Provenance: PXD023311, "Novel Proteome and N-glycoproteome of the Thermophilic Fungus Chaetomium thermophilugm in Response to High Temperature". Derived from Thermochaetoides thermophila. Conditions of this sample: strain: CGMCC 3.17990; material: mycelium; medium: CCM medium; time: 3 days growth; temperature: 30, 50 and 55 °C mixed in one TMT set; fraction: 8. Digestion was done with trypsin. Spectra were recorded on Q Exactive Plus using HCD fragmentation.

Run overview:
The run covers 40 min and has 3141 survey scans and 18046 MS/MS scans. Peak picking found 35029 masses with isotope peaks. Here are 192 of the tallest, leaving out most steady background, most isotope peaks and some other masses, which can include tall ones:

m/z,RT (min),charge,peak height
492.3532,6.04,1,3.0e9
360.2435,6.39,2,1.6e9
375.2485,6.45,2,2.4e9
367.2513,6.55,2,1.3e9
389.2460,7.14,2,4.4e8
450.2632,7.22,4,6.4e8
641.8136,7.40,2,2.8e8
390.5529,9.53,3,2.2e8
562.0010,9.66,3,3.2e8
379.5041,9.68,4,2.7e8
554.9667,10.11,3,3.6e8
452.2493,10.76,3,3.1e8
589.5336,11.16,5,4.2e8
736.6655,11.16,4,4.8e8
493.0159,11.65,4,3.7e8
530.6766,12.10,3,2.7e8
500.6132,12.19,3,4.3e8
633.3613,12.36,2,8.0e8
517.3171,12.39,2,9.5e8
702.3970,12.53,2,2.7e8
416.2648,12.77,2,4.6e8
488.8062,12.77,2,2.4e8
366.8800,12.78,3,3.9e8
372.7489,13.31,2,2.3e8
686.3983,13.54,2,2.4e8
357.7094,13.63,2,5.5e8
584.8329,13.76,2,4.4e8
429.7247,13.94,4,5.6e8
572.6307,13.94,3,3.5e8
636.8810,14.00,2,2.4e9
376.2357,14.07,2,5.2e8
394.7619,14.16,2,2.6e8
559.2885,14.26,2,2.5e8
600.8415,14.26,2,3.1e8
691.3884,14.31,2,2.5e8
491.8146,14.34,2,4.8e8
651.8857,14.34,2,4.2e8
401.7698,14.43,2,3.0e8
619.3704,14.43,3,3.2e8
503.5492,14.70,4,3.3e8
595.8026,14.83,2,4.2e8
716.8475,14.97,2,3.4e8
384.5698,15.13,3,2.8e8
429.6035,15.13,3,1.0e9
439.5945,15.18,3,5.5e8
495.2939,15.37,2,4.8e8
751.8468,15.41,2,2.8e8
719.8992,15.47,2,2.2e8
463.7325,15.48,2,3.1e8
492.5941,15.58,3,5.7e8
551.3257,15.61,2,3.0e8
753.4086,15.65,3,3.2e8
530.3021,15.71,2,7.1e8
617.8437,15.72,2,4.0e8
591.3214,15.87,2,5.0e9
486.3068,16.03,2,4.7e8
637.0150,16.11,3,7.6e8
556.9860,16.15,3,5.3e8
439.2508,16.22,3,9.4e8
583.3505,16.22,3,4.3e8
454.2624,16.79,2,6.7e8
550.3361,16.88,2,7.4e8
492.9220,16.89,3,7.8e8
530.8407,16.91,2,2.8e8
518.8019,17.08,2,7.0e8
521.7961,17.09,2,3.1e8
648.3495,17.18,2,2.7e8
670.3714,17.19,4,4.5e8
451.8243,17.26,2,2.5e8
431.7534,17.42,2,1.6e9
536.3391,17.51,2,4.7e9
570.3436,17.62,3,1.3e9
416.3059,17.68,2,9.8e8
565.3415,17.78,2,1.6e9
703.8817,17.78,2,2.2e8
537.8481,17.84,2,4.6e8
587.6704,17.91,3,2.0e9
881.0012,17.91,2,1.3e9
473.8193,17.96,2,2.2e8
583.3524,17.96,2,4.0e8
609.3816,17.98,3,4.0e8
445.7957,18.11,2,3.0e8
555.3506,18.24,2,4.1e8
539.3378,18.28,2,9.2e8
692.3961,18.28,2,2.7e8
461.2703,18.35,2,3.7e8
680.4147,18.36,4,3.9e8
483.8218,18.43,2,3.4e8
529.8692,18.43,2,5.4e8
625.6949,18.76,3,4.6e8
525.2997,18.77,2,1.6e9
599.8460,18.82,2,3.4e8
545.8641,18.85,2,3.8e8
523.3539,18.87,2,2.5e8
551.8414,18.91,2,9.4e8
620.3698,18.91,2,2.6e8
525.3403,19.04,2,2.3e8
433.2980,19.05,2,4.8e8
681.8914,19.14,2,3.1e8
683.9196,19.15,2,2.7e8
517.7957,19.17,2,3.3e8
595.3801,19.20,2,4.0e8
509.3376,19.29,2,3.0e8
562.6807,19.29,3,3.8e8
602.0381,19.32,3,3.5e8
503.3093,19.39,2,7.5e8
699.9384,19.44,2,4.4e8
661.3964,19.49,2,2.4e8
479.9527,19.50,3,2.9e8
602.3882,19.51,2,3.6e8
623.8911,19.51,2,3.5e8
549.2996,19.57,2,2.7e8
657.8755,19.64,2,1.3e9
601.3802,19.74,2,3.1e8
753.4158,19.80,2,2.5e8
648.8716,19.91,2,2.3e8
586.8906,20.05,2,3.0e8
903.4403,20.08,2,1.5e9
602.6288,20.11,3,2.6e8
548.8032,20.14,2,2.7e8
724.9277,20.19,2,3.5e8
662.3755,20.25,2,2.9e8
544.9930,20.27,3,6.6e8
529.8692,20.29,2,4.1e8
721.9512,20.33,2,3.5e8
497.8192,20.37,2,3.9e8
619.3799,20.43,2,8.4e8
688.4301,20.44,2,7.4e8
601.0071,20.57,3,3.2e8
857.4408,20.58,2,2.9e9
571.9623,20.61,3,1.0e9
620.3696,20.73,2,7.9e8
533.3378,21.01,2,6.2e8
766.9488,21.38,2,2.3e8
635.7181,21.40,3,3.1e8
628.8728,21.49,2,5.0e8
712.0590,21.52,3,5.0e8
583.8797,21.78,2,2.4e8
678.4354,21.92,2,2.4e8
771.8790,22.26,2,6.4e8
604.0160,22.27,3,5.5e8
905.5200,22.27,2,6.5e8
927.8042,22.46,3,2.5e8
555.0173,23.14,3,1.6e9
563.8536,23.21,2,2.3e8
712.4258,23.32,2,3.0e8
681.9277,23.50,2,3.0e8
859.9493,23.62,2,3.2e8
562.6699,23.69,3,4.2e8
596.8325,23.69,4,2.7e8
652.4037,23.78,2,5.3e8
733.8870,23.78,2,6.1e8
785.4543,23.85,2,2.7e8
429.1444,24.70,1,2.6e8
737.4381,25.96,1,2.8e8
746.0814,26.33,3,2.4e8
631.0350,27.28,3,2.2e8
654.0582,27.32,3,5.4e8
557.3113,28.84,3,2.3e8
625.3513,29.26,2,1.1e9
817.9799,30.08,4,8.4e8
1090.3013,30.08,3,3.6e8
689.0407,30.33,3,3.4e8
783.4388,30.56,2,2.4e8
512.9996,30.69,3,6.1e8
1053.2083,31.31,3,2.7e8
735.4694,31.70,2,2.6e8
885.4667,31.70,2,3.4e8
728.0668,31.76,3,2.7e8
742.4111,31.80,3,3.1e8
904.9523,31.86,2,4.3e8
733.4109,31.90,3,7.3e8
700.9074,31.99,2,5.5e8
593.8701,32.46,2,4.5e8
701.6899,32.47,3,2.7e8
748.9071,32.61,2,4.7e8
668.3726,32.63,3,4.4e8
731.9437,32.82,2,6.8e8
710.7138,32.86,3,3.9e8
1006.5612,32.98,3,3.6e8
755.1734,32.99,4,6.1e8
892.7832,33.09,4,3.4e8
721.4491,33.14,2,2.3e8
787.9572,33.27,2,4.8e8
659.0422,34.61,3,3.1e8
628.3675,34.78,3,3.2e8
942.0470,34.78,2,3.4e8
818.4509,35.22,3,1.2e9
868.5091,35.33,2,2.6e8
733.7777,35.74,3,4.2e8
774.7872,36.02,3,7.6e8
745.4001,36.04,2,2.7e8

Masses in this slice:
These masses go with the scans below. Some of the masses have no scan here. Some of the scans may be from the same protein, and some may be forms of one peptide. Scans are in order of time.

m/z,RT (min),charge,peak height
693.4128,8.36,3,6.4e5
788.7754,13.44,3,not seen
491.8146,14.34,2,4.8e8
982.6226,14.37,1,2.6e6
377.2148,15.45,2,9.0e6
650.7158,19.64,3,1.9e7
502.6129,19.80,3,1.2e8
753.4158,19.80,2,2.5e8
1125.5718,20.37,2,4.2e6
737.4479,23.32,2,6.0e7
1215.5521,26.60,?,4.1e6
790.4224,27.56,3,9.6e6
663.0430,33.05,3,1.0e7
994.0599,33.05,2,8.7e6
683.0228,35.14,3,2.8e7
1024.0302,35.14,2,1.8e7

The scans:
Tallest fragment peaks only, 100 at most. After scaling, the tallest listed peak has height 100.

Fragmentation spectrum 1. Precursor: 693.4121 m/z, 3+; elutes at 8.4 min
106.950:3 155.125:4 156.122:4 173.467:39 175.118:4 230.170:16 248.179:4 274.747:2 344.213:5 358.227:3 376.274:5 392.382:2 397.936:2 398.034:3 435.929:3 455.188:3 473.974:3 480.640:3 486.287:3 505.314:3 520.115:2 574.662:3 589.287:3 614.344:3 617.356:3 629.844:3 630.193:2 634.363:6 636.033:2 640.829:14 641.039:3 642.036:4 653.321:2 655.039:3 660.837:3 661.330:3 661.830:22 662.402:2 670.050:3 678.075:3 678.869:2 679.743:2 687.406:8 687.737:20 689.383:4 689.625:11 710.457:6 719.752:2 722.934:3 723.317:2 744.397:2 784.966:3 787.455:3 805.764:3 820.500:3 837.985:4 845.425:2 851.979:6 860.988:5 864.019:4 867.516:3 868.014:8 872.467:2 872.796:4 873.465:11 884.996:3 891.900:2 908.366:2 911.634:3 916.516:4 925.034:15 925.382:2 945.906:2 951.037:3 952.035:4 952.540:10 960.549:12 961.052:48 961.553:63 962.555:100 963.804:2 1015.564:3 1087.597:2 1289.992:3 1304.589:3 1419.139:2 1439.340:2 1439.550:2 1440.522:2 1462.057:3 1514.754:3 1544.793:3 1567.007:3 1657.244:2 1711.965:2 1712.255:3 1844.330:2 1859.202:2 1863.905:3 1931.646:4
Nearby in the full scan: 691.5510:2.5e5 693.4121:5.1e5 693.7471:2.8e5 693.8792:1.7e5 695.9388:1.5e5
Top hit: [TMT6plex]-NGEEAK[TMT6plex]K[TMT6plex]EEK[TMT6plex] - 70%
From: GrpE protein homolog (CTHT_0016060, G0S257, Chaetomium thermophilum), if the peptide is right
Assignments:
ion	m/z
precursor-NH3 3+	687.74
tag ion	230.17
precursor-H2O 3+	687.41
y9 2+	868.01
y6 2+	710.46
b9 2+	851.98
y3	634.36
b1	344.21
y1	376.27
b8 2+	787.46
b7 2+	722.93
y2	505.31
b6	1087.60

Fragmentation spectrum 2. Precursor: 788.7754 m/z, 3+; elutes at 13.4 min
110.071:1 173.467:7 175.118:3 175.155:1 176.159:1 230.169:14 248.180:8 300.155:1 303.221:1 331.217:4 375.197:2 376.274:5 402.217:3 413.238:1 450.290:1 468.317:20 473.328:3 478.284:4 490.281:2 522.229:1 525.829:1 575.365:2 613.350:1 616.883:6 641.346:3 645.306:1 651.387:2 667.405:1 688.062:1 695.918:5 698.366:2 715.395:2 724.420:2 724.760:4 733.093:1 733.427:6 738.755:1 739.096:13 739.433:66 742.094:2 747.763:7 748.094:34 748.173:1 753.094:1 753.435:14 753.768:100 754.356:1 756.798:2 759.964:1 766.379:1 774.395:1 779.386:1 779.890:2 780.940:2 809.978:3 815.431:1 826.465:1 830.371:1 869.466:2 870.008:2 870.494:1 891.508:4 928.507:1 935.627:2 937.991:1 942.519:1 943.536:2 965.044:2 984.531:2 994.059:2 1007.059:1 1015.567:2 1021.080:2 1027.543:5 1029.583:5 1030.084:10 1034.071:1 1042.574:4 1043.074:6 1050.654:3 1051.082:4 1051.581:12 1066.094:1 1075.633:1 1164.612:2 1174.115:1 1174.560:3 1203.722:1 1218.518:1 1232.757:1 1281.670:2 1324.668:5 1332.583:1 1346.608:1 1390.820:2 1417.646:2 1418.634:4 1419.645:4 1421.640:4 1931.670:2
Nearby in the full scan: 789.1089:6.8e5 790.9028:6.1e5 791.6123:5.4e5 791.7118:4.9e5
Top hit: unassigned

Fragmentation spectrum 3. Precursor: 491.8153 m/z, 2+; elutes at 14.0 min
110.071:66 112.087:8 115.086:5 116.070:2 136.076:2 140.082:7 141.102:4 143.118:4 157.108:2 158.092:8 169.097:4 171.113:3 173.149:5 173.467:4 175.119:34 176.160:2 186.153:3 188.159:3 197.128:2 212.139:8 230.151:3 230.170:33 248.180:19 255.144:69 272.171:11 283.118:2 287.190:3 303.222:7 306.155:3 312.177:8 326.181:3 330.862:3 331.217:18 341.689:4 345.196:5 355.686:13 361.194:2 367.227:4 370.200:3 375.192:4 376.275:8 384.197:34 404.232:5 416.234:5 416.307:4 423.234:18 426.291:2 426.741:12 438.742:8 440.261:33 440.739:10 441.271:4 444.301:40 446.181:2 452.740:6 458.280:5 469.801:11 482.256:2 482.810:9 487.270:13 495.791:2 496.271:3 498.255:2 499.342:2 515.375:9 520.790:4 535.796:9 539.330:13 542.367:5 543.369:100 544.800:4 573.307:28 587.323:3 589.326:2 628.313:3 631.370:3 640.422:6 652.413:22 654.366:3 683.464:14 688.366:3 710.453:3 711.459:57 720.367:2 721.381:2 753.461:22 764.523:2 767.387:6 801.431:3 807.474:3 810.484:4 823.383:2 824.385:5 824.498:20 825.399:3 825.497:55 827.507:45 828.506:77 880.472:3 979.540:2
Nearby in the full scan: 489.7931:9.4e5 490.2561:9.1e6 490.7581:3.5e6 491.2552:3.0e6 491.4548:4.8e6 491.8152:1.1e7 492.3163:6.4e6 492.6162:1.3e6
Top hit: [TMT6plex]-TLVPAPR - 99%
From: Ribosomal protein s27-like protein (CTHT_0014630, G0S1S4, Chaetomium thermophilum)
Assignments:
ion	m/z
b3	543.37
y2-NH3	255.14
b5	711.46
b2	444.30
y1	175.12
tag ion	230.17
y4	440.26
y6	652.41
b1	331.22
y4-NH3	423.23
a5	683.46
y5	539.33
y2	272.17
precursor-H2O 2+	482.81
a3	515.38
y1-NH3	158.09
imm R-NH3	112.09
a1	303.22
b4	640.42
a2	416.31
y3-NH3	326.18
b2-H2O	426.29
y1-H2O	157.11

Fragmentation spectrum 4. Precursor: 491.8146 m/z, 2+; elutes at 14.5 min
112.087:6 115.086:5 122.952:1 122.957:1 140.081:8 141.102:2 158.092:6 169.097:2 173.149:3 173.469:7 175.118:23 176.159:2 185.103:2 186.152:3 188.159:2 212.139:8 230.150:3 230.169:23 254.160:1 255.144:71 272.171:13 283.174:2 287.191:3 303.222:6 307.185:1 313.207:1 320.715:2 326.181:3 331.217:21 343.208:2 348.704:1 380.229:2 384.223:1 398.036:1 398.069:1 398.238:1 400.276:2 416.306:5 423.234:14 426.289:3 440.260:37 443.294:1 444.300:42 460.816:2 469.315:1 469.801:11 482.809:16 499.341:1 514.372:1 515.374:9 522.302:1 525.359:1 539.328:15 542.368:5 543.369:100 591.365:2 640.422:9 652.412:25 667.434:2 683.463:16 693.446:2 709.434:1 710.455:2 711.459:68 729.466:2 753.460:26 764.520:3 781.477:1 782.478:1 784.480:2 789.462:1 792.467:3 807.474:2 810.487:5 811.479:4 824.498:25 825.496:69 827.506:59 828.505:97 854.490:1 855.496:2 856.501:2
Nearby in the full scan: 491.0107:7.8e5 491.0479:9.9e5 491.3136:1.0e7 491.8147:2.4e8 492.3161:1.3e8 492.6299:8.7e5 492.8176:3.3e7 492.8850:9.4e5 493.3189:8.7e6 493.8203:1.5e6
The same precursor as scan 3. Shared peaks include scan 3's b3, b4, b5, y1, y2, y4, y5 and y6.
Top hit: [TMT6plex]-TLVPAPR - 99%
From: Ribosomal protein s27-like protein (CTHT_0014630, G0S1S4, Chaetomium thermophilum)
Assignments:
ion	m/z
b3	543.37
y2-NH3	255.14
b5	711.46
b2	444.30
y4	440.26
y6	652.41
tag ion	230.17
y1	175.12
b1	331.22
a5	683.46
precursor-H2O 2+	482.81
y5	539.33
y4-NH3	423.23
y2	272.17
b4	640.42
a3	515.37
y1-NH3	158.09
imm R-NH3	112.09
a1	303.22
a2	416.31
y3-NH3	326.18
b2-H2O	426.29
y3	343.21
internal PA	169.10
internal PA-CO	141.10
b5-H2O	693.45
y2-H2O	254.16
b3-H2O	525.36
y5-NH3	522.30

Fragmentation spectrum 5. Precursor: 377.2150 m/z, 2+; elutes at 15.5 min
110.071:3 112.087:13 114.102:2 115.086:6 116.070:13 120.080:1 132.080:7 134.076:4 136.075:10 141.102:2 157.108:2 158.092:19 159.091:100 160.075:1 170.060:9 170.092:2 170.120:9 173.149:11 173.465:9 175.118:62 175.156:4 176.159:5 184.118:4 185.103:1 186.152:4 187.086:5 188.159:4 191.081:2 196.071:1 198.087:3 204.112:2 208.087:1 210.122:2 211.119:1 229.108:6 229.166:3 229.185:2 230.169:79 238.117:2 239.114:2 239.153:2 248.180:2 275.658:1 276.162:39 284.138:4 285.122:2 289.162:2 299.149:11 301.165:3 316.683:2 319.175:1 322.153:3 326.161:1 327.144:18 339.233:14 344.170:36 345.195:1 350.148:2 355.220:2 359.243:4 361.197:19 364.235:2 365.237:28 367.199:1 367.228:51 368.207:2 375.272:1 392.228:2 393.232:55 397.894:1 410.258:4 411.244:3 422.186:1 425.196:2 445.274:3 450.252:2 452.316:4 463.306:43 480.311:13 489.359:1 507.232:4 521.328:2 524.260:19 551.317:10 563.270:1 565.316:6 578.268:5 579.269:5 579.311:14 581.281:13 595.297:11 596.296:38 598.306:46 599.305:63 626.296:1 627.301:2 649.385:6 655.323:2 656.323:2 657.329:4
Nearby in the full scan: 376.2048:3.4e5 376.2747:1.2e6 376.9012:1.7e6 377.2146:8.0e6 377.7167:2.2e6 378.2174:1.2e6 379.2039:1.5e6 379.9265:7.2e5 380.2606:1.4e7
Top hit: unknown

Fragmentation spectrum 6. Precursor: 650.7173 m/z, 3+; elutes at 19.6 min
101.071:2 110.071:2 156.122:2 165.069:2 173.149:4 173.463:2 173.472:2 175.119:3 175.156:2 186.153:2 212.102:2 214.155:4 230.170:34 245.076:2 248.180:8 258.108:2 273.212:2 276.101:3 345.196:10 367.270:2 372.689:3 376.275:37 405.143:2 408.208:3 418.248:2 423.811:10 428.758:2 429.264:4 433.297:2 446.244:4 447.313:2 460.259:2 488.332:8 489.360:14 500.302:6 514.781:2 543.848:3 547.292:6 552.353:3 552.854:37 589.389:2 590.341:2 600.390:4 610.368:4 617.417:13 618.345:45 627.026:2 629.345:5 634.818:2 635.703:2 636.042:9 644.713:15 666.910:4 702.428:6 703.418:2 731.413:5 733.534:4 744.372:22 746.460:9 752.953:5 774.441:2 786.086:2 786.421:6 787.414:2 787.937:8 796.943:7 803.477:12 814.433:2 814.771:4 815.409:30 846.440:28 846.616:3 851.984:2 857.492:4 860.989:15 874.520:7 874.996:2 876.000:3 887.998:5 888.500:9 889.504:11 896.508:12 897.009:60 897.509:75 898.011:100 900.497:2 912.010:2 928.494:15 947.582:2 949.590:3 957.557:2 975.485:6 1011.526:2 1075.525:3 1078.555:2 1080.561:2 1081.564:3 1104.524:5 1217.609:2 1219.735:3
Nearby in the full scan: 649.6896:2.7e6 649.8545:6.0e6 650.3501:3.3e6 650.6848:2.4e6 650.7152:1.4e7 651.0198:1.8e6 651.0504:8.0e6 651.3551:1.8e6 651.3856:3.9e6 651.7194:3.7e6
Top hit: [TMT6plex]-DTTALDEELK[TMT6plex]K[TMT6plex] - 99%
From: Vacuolar ATP synthase subunit d-like protein (CTHT_0033890, G0S621, Chaetomium thermophilum)
Assignments:
ion	m/z
y5 2+	552.85
y1	376.28
tag ion	230.17
b6	846.44
precursor-H2O 3+	644.71
y10 2+	803.48
b1	345.20
y3 2+	423.81
y4 2+	488.33
b10 2+	787.94
b3	547.29
y8 2+	702.43
b7	975.49
b5	731.41
y9 2+	752.95
b8	1104.52
internal ELK[TMT6plex]	600.39
y2	733.53
y6 2+	610.37
y7 2+	666.91
b2	446.24
y3	846.62
y6	1219.74
y5-H2O 2+	543.85
y2 2+	367.27
b9	1217.61
a5	703.42
a2	418.25

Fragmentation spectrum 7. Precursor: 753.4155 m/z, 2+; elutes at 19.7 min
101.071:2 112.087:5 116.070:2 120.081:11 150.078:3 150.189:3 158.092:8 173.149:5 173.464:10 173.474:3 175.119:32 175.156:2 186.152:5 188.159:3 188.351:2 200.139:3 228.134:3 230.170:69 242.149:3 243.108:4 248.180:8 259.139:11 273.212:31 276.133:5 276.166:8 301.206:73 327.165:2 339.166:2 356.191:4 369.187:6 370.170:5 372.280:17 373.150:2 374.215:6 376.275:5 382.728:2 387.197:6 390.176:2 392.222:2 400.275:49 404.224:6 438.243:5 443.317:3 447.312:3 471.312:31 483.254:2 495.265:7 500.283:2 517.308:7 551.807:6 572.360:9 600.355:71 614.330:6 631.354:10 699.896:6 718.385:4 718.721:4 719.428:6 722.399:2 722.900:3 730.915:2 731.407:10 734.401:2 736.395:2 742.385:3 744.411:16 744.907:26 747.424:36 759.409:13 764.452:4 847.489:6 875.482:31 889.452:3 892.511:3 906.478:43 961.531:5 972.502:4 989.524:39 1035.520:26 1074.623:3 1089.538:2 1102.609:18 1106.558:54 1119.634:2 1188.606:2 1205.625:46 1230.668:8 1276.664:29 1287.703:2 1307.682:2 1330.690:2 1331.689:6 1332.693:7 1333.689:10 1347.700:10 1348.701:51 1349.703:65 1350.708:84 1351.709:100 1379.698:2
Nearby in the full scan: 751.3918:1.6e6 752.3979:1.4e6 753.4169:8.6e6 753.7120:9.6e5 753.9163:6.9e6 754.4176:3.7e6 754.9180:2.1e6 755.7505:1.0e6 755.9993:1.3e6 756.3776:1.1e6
Top hit: [TMT6plex]-AVAEFQNLQTR - 99%
From: GrpE protein homolog (CTHT_0016060, G0S257, Chaetomium thermophilum)
Assignments:
ion	m/z
b1	301.21
b4	600.36
tag ion	230.17
y9	1106.56
b2	400.28
y10	1205.63
y7	906.48
b7	989.52
b5	747.42
y1	175.12
a1	273.21
b6	875.48
b3	471.31
precursor-NH3 2+	744.91
y8	1035.52
b8	1102.61
a2	372.28
precursor-H2O 2+	744.41
y6	759.41
y2-NH3	259.14
imm F	120.08
y5	631.35
a4	572.36
y2	276.17
y1-NH3	158.09
b9	1230.67
y4	517.31
y3	404.22
y3-NH3	387.20
y5-NH3	614.33
a6	847.49
a5	719.43
internal FQ	276.13
imm R-NH3	112.09
a7	961.53
internal QN	243.11
b7-NH3	972.50
internal QNL	356.19
internal NL-CO	200.14
a3	443.32
internal LQ	242.15
internal NL	228.13
y6-NH3	742.39
y7-NH3	889.45
imm Q	101.07
y4-NH3	500.28
internal FQN	390.18
y9-NH3	1089.54
y10-NH3	1188.61

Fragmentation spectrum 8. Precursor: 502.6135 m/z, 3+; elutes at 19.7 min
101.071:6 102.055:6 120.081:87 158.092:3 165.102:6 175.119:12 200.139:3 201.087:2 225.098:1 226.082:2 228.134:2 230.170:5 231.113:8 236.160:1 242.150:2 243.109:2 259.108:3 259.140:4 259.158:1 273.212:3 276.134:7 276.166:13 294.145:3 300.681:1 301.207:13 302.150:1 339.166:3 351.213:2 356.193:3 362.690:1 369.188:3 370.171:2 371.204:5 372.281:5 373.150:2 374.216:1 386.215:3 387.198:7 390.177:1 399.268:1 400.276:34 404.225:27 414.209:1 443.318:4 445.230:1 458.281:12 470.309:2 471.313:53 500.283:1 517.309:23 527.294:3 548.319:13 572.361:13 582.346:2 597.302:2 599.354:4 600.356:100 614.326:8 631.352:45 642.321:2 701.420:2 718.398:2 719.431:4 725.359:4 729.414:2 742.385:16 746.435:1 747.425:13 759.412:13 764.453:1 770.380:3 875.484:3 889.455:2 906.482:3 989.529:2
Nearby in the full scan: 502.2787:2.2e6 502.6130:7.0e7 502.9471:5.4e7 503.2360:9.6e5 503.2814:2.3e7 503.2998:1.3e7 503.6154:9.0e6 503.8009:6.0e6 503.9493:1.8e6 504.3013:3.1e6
The same neutral mass as scan 7, at another charge and at about the same time. Shared peaks include scan 7's b7, y1, y2, y3, y4, y5, y6 and y7.
Top hit: [TMT6plex]-AVAEFQNLQTR - 99%
From: GrpE protein homolog (CTHT_0016060, G0S257, Chaetomium thermophilum)
Assignments:
ion	m/z
b4	600.36
imm F	120.08
b3	471.31
y5	631.35
b2	400.28
y3	404.23
y4	517.31
y6-NH3	742.39
b5	747.43
a4	572.36
b1	301.21
y6	759.41
y2	276.17
y1	175.12
y5-NH3	614.33
internal FQ	276.13
y3-NH3	387.20
imm Q	101.07
imm E	102.06
a2	372.28
y6-H2O 2+	371.20
tag ion	230.17
y2-NH3	259.14
a3	443.32
a5	719.43
y3-H2O	386.22
internal NL-CO	200.14
b6	875.48
y1-NH3	158.09
a1	273.21
internal QNL	356.19
y7	906.48
internal QN	243.11
b5-H2O	729.41
y7-NH3	889.46
b7	989.53
internal AE	201.09
internal NL	228.13
b4-H2O	582.35
internal LQ	242.15
y4-NH3	500.28
y4 2+	259.16
internal FQN	390.18
y7-NH3 2+	445.23

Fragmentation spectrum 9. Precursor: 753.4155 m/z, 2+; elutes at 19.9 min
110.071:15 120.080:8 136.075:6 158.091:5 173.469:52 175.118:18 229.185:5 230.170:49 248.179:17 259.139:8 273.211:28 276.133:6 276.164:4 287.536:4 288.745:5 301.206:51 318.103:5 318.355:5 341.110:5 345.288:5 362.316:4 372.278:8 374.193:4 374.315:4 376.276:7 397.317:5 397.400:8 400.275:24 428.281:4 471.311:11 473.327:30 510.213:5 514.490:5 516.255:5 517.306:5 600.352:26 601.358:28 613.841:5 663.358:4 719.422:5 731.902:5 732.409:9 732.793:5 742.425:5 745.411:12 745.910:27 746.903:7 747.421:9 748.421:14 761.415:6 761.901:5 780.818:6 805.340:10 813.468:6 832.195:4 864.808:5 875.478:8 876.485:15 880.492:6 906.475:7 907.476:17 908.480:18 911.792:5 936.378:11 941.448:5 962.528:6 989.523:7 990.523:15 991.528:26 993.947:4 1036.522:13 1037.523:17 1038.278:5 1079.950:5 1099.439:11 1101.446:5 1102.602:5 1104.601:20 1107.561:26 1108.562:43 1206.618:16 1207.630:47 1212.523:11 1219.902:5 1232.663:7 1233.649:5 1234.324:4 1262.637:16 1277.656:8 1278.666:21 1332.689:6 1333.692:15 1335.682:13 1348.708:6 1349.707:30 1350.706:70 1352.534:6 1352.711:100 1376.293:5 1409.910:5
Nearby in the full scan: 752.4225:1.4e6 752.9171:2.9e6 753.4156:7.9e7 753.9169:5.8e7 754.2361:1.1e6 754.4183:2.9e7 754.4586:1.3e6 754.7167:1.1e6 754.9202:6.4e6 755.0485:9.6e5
Same precursor as scan 7 and at about the same time. Shared peaks include that scan's b5, b6, b7, b8, y1, y2, y4 and y7.
Top hit: [TMT6plex]-AVAEFQNLQTR - 99%
From: GrpE protein homolog (CTHT_0016060, G0S257, Chaetomium thermophilum)
Assignments:
ion	m/z
b1	301.21
tag ion	230.17
a1	273.21
b4	600.35
b2	400.28
y1	175.12
b3	471.31
b5	747.42
y2-NH3	259.14
b6	875.48
a2	372.28
imm F	120.08
b7	989.52
y7	906.48
y1-NH3	158.09
a5	719.42
y4	517.31
b8	1102.60
y2	276.16

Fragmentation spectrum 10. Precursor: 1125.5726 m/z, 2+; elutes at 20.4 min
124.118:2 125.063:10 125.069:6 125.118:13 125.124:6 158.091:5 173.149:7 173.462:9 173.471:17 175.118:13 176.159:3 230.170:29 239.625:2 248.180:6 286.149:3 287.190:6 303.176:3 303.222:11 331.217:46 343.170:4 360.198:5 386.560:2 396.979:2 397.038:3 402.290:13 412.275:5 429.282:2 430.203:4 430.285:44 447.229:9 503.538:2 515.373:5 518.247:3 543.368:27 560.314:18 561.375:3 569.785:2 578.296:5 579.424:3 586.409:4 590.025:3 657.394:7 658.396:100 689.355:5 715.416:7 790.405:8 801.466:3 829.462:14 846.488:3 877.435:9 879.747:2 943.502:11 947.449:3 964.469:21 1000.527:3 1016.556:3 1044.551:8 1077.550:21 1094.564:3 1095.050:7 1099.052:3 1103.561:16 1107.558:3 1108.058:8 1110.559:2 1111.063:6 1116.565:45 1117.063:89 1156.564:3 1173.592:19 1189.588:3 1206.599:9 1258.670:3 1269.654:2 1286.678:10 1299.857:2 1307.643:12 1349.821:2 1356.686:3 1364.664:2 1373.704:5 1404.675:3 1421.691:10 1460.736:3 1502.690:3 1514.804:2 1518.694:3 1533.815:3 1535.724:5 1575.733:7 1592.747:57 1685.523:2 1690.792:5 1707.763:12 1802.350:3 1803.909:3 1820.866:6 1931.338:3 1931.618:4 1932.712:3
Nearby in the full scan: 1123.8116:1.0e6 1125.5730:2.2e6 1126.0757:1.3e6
Top hit: [TMT6plex]-TVLDGNNTELSSTELSGGAR - 99%
From: Vacuolar protein sorting-associated protein 1 (CTHT_0061810, G0SFF0, Chaetomium thermophilum)
Assignments:
ion	m/z
b4	658.40
precursor-NH3 2+	1117.06
y16	1592.75
b1	331.22
precursor-H2O 2+	1116.57
b2	430.29
tag ion	230.17
b3	543.37
y11	1077.55
y10	964.47
b9	1173.59
y6	560.31
b6	829.46
a2	402.29
y1	175.12
y17	1707.76
y13	1307.64
b7	943.50
a1	303.22
y14	1421.69
b10	1286.68
y12	1206.60
y5	447.23
y9	877.44
b8	1044.55
y8	790.41
y16-NH3	1575.73
b5	715.42
y18	1820.87
b11	1373.70
y4	360.20
y15	1535.72
a3	515.37
b2-H2O	412.28
y7	689.36
y1-NH3	158.09
y5-NH3	430.20
y4-NH3	343.17
y3	303.18
a6	801.47
y3-NH3	286.15
a8	1016.56
b9-NH3	1156.56
b15	1803.91
b11-NH3	1356.69
y10-NH3	947.45
b12	1460.74
y15-NH3	1518.69
b10-NH3	1269.65

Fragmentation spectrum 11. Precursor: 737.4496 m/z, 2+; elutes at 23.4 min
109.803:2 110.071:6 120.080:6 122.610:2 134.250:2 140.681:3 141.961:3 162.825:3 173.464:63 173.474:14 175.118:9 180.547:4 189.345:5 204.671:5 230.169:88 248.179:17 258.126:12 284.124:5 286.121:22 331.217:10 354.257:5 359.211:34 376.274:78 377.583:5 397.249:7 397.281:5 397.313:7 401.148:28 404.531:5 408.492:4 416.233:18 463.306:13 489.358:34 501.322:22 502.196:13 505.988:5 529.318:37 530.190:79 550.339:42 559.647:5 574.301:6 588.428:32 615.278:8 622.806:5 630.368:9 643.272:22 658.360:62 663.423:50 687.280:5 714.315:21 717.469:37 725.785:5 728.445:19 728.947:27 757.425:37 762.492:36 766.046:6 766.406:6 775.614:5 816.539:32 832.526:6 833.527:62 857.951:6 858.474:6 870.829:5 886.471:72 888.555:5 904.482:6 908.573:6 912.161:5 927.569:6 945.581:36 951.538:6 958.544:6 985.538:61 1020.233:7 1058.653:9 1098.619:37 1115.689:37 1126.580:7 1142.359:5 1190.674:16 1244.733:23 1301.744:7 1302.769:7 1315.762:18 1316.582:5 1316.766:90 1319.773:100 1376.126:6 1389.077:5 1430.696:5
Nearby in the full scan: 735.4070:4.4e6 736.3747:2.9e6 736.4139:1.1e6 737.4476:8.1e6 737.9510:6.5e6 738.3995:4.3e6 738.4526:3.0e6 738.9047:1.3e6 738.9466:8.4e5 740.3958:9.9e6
Top hit: [TMT6plex]-EGIEVEVIK[TMT6plex] - 99%
From: Vacuolar protein sorting-associated protein 1 (CTHT_0061810, G0SFF0, Chaetomium thermophilum)
Assignments:
ion	m/z
tag ion	230.17
y1	376.27
b6	886.47
b4	658.36
b7	985.54
y8	1115.69
b3	529.32
b5	757.43
b8	1098.62
y4	717.47
y6	945.58
b1	359.21
y2	489.36
y3	588.43
y5	816.54
precursor-H2O 2+ isotope	728.95
a3	501.32
precursor-H2O 2+	728.45
b2	416.23
a1	331.22
y7	1058.65
a4	630.37
a6	858.47
y6-H2O	927.57

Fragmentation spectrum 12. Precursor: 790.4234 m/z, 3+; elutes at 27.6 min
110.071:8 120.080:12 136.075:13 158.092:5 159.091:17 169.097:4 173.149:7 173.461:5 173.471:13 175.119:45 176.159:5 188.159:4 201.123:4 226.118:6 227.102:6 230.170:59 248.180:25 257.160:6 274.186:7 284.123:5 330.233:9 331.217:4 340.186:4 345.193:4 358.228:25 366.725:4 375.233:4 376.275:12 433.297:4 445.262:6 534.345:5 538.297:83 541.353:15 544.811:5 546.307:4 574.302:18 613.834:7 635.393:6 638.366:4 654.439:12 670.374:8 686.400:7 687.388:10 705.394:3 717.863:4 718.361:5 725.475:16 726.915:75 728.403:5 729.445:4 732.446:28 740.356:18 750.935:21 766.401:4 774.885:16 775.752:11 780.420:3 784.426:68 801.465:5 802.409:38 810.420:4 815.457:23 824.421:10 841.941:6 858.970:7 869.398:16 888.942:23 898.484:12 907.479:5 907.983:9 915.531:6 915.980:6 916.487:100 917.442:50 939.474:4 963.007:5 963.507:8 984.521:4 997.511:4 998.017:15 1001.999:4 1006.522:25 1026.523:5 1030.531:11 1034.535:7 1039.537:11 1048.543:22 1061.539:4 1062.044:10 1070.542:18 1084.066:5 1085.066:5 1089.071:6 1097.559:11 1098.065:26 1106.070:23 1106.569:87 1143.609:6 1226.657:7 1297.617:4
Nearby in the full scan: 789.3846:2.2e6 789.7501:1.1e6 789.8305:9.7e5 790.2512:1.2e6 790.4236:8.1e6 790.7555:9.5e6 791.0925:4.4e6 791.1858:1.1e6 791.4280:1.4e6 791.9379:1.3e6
Top hit: [TMT6plex]-QSELDDLLK[TMT6plex]ESDYTVR - 99%
From: Vacuolar protein sorting-associated protein 1 (CTHT_0061810, G0SFF0, Chaetomium thermophilum)
Assignments:
ion	m/z
b12 2+	916.49
y4	538.30
y10 2+	726.92
y11 2+	784.43
tag ion	230.17
b6	917.44
y1	175.12
b5	802.41
y15 2+	1006.52
b1	358.23
b10 2+	815.46
b14 2+	1048.54
b9 2+	750.94
b3	574.30
y6	740.36
y7	869.40
b13 2+	998.02
imm Y	136.08
y13 2+	898.48
b7	1030.53
b14-H2O 2+	1039.54
b4	687.39
a1	330.23
b12-H2O 2+ isotope	907.98
y9 2+	670.37
y14 2+ isotope	963.51
b11 2+	858.97
y8 2+	613.83
y8	1226.66
y2	274.19
y2-NH3	257.16
b15-H2O 2+	1089.07
b2	445.26
b8	1143.61
y12 2+	841.94
y1-NH3	158.09
b12-H2O 2+	907.48
y14 2+	963.01
internal TV	201.12
y3	375.23
a3	546.31
y15-H2O 2+	997.51

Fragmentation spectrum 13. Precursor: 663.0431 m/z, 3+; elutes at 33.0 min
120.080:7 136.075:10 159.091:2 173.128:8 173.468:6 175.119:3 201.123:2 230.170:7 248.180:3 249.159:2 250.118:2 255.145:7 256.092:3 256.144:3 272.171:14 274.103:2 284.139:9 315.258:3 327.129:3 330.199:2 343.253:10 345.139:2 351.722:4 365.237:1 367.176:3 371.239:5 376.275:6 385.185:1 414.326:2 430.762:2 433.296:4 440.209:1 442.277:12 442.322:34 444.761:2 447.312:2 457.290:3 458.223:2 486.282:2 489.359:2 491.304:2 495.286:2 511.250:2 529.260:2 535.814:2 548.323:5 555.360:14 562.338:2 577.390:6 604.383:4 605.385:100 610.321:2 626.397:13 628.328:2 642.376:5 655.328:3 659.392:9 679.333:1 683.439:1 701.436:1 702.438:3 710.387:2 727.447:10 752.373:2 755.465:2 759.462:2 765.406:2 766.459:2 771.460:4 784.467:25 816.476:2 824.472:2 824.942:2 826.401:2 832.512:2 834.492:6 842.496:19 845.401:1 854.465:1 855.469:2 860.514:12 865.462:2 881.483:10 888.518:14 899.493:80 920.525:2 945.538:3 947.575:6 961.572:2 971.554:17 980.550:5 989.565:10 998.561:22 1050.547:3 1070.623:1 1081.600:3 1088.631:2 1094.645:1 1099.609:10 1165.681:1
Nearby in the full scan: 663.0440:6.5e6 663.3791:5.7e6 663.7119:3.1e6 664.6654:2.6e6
Top hit: [TMT6plex]-LVYPWTVN[Deamidated]GTALAVPR - 99%
From: serine--tRNA ligase (CTHT_0007410, G0RYP4, Chaetomium thermophilum)
Assignments:
ion	m/z
b3	605.39
y9	899.49
b2	442.32
y8	784.47
y10	998.56
b6-H2O	971.55
y5	555.36
b5	888.52
y2	272.17
y6	626.40
y4	442.28
b1	343.25
imm Y	136.08
y7	727.45
b6	989.57
y11	1099.61
y9-H2O	881.48
internal PW	284.14
internal TV-CO	173.13
y2-NH3	255.15
tag ion	230.17
a3	577.39
y3	371.24
y10-H2O	980.55
b4	702.44
internal PW-CO	256.14
y11-H2O	1081.60
y1	175.12
internal PWT-H2O	367.18
internal N[Deamidated]GT-H2O	256.09
a1	315.26
imm W	159.09
a2	414.33
a6	961.57
y8-H2O	766.46
internal TV	201.12
internal N[Deamidated]GTA	345.14
b7	1088.63
internal N[Deamidated]GT	274.10
b7-H2O	1070.62
internal PWT	385.19

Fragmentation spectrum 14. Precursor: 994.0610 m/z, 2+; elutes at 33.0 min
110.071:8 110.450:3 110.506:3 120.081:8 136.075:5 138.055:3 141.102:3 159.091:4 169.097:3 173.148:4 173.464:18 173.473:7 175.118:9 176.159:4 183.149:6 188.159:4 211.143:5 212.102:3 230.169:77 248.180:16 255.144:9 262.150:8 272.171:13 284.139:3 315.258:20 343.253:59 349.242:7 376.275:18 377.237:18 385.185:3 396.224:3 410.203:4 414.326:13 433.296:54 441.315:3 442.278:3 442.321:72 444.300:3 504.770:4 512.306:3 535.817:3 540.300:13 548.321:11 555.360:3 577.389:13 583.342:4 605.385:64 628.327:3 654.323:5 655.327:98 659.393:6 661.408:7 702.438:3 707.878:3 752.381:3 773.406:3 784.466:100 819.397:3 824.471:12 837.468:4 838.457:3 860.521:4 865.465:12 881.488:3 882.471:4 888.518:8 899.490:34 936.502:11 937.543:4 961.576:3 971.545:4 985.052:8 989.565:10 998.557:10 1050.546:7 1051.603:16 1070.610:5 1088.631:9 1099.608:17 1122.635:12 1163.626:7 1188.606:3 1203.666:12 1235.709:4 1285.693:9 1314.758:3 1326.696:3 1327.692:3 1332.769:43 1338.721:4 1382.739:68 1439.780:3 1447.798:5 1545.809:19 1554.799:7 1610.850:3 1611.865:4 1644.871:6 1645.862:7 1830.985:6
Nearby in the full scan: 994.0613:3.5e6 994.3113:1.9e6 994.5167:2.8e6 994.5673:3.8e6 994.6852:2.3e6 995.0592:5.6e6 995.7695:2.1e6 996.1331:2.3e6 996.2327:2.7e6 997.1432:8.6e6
The same neutral mass as scan 13, at another charge and at about the same time. Shared peaks include that scan's y1, y2, y4, y5, y8, y9, y10 and y11.
Top hit: [TMT6plex]-LVYPWTVN[Deamidated]GTALAVPR - 99%
From: serine--tRNA ligase (CTHT_0007410, G0RYP4, Chaetomium thermophilum)
Assignments:
ion	m/z
y8	784.47
tag ion	230.17
b2	442.32
y13	1382.74
b3	605.39
b1	343.25
y9	899.49
a1	315.26
y14	1545.81
y11	1099.61
a2	414.33
a3	577.39
y2	272.17
b8	1203.67
b6	989.57
y10	998.56
y2-NH3	255.14
y12	1285.69
b7	1088.63
y1	175.12
precursor-H2O 2+	985.05
b5	888.52
y15 isotope	1645.86
y15	1644.87
imm Y	136.08
b7-H2O	1070.61
b6-H2O	971.55
y9-NH3	882.47
a5	860.52
imm W	159.09
y14 2+	773.41
internal PWT	385.19
y4	442.28
internal PW	284.14
b4	702.44
y5	555.36
y9-H2O	881.49

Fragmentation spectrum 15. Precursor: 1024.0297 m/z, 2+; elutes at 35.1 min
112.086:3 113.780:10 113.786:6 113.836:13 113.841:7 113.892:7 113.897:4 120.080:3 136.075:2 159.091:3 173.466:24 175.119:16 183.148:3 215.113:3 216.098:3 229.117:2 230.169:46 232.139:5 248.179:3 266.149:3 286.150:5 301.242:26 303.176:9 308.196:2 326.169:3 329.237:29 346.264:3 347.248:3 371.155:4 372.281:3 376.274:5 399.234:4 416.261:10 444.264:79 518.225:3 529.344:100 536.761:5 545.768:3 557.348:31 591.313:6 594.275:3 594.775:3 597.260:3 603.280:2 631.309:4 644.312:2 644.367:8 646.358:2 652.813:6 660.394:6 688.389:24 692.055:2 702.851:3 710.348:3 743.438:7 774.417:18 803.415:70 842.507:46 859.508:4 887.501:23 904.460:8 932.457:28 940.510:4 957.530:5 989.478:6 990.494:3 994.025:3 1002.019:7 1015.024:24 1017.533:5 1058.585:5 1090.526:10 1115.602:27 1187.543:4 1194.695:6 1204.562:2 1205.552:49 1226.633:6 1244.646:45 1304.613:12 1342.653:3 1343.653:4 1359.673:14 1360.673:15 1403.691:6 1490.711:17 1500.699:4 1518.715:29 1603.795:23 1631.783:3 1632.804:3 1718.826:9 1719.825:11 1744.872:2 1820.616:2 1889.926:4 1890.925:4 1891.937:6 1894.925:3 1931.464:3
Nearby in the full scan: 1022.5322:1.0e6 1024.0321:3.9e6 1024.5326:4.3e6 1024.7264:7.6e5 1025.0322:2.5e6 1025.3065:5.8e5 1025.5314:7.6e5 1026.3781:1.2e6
Top hit: [TMT6plex]-VDLMDEGTDVVDILAGR - 99%
From: Vacuolar protein sorting-associated protein 1 (CTHT_0061810, G0SFF0, Chaetomium thermophilum)
Assignments:
ion	m/z
y5	529.34
b2	444.26
b5	803.42
b9	1205.55
y8	842.51
tag ion	230.17
y12	1244.65
b3	557.35
b12	1518.72
b1	329.24
b6	932.46
y11	1115.60
a1	301.24
b4	688.39
precursor-H2O 2+	1015.02
y15	1603.80
y14	1490.71
y1	175.12
y13 isotope	1360.67
y13	1359.67
b10	1304.61
y16 isotope	1719.83
y4	416.26
b8	1090.53
y16	1718.83
y3	303.18
y6	644.37
a6	904.46
y7	743.44
b11	1403.69
b7	989.48
a4	660.39
y12-H2O	1226.63
y9	957.53
y2	232.14
y3-NH3	286.15
y10	1058.59
b9-H2O	1187.54
y4-NH3	399.23
y9-NH3	940.51
b12-H2O	1500.70
y13-NH3 isotope	1343.65
y13-NH3	1342.65
imm R-NH3	112.09
y2-NH3	215.11
b14	1744.87
internal DL	229.12

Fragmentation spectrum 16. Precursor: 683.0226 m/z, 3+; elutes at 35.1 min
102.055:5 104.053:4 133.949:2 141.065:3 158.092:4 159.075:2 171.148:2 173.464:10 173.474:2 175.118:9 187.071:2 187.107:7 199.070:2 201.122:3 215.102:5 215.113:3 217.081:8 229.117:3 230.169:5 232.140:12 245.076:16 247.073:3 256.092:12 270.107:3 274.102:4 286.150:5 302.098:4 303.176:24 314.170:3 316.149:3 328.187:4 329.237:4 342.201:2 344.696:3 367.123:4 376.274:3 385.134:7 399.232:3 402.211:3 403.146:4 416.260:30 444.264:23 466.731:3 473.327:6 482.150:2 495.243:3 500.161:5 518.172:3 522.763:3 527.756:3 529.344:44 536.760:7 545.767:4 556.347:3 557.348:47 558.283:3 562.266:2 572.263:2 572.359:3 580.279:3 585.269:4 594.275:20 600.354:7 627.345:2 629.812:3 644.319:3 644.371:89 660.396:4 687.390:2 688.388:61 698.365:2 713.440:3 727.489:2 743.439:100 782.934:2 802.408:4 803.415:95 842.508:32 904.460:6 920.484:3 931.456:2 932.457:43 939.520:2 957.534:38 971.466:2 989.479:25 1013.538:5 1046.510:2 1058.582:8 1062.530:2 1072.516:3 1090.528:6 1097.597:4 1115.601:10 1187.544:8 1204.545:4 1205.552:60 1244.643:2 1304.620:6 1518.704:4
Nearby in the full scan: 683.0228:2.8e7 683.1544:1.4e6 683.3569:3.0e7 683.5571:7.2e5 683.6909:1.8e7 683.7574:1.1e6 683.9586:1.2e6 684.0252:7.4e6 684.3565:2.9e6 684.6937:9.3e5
The same neutral mass as scan 15, in a different charge state and at about the same time. The peaks in common include that scan's y5, y6, y7, y8, y9, y10, y11 and y12.
Top hit: [TMT6plex]-VDLMDEGTDVVDILAGR - 99%
From: Vacuolar protein sorting-associated protein 1 (CTHT_0061810, G0SFF0, Chaetomium thermophilum)
Assignments:
ion	m/z
y7	743.44
b5	803.42
y6	644.37
b4	688.39
b9	1205.55
b3	557.35
y5	529.34
b6	932.46
y9	957.53
y8	842.51
y4	416.26
b7	989.48
y3	303.18
b2	444.26
internal DE	245.08
y2	232.14
internal GTD-H2O	256.09
y11	1115.60
y1	175.12
b9-H2O	1187.54
y10	1058.58
internal TD	217.08
internal DV-CO	187.11
b8	1090.53
b10	1304.62
a6	904.46
internal DV	215.10
imm E	102.06
tag ion	230.17
y3-NH3	286.15
y15 2+	802.41
b1	329.24
internal DEGT	403.15
a4	660.40
internal DEG	302.10
y11-H2O	1097.60
imm M	104.05
internal VDI	328.19
b12	1518.70
internal GTD	274.10
y1-NH3	158.09
internal MD	247.07
internal GT-H2O	141.07
internal DVV	314.17
b8-H2O	1072.52
y2-NH3	215.11
internal TDV	316.15
internal DL	229.12
internal DL-CO	201.12
y4-NH3	399.23
y12	1244.64
a8	1062.53
y6-NH3	627.35
internal DIL	342.20
internal TD-H2O	199.07
internal GT	159.08
internal EG	187.07
y9-H2O	939.52
b7-H2O	971.47

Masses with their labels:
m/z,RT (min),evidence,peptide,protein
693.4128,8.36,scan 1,[TMT6plex]-NGEEAK[TMT6plex]K[TMT6plex]EEK[TMT6plex] (uncertain),"GrpE protein homolog (G0S257), if the peptide is right"
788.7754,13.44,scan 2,no label,-
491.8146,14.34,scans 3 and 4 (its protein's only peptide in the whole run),[TMT6plex]-TLVPAPR,Ribosomal protein s27-like protein (G0S1S4) (rests on one peptide)
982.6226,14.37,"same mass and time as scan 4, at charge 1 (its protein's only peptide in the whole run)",[TMT6plex]-TLVPAPR,Ribosomal protein s27-like protein (G0S1S4) (rests on one peptide)
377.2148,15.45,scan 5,no label,-
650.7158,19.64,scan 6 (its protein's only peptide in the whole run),[TMT6plex]-DTTALDEELK[TMT6plex]K[TMT6plex],Vacuolar ATP synthase subunit d-like protein (G0S621) (rests on one peptide)
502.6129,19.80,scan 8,[TMT6plex]-AVAEFQNLQTR,GrpE protein homolog (G0S257)
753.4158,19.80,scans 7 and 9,[TMT6plex]-AVAEFQNLQTR,GrpE protein homolog (G0S257)
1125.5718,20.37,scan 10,[TMT6plex]-TVLDGNNTELSSTELSGGAR,Vacuolar protein sorting-associated protein 1 (G0SFF0)
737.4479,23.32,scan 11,[TMT6plex]-EGIEVEVIK[TMT6plex],Vacuolar protein sorting-associated protein 1 (G0SFF0)
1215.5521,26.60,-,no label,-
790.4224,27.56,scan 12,[TMT6plex]-QSELDDLLK[TMT6plex]ESDYTVR,Vacuolar protein sorting-associated protein 1 (G0SFF0)
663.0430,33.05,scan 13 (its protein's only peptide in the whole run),[TMT6plex]-LVYPWTVN[Deamidated]GTALAVPR,serine--tRNA ligase (G0RYP4) (rests on one peptide)
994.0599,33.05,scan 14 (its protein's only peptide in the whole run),[TMT6plex]-LVYPWTVN[Deamidated]GTALAVPR,serine--tRNA ligase (G0RYP4) (rests on one peptide)
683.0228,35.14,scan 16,[TMT6plex]-VDLMDEGTDVVDILAGR,Vacuolar protein sorting-associated protein 1 (G0SFF0)
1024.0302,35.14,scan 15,[TMT6plex]-VDLMDEGTDVVDILAGR,Vacuolar protein sorting-associated protein 1 (G0SFF0)

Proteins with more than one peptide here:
- Scans 10, 11, 12, 15 and 16: 4 peptides of Vacuolar protein sorting-associated protein 1 (CTHT_0061810, G0SFF0, Chaetomium thermophilum). These scans cover residues 241-257, 373-392, 607-615 and 660-675 of its 698 residues.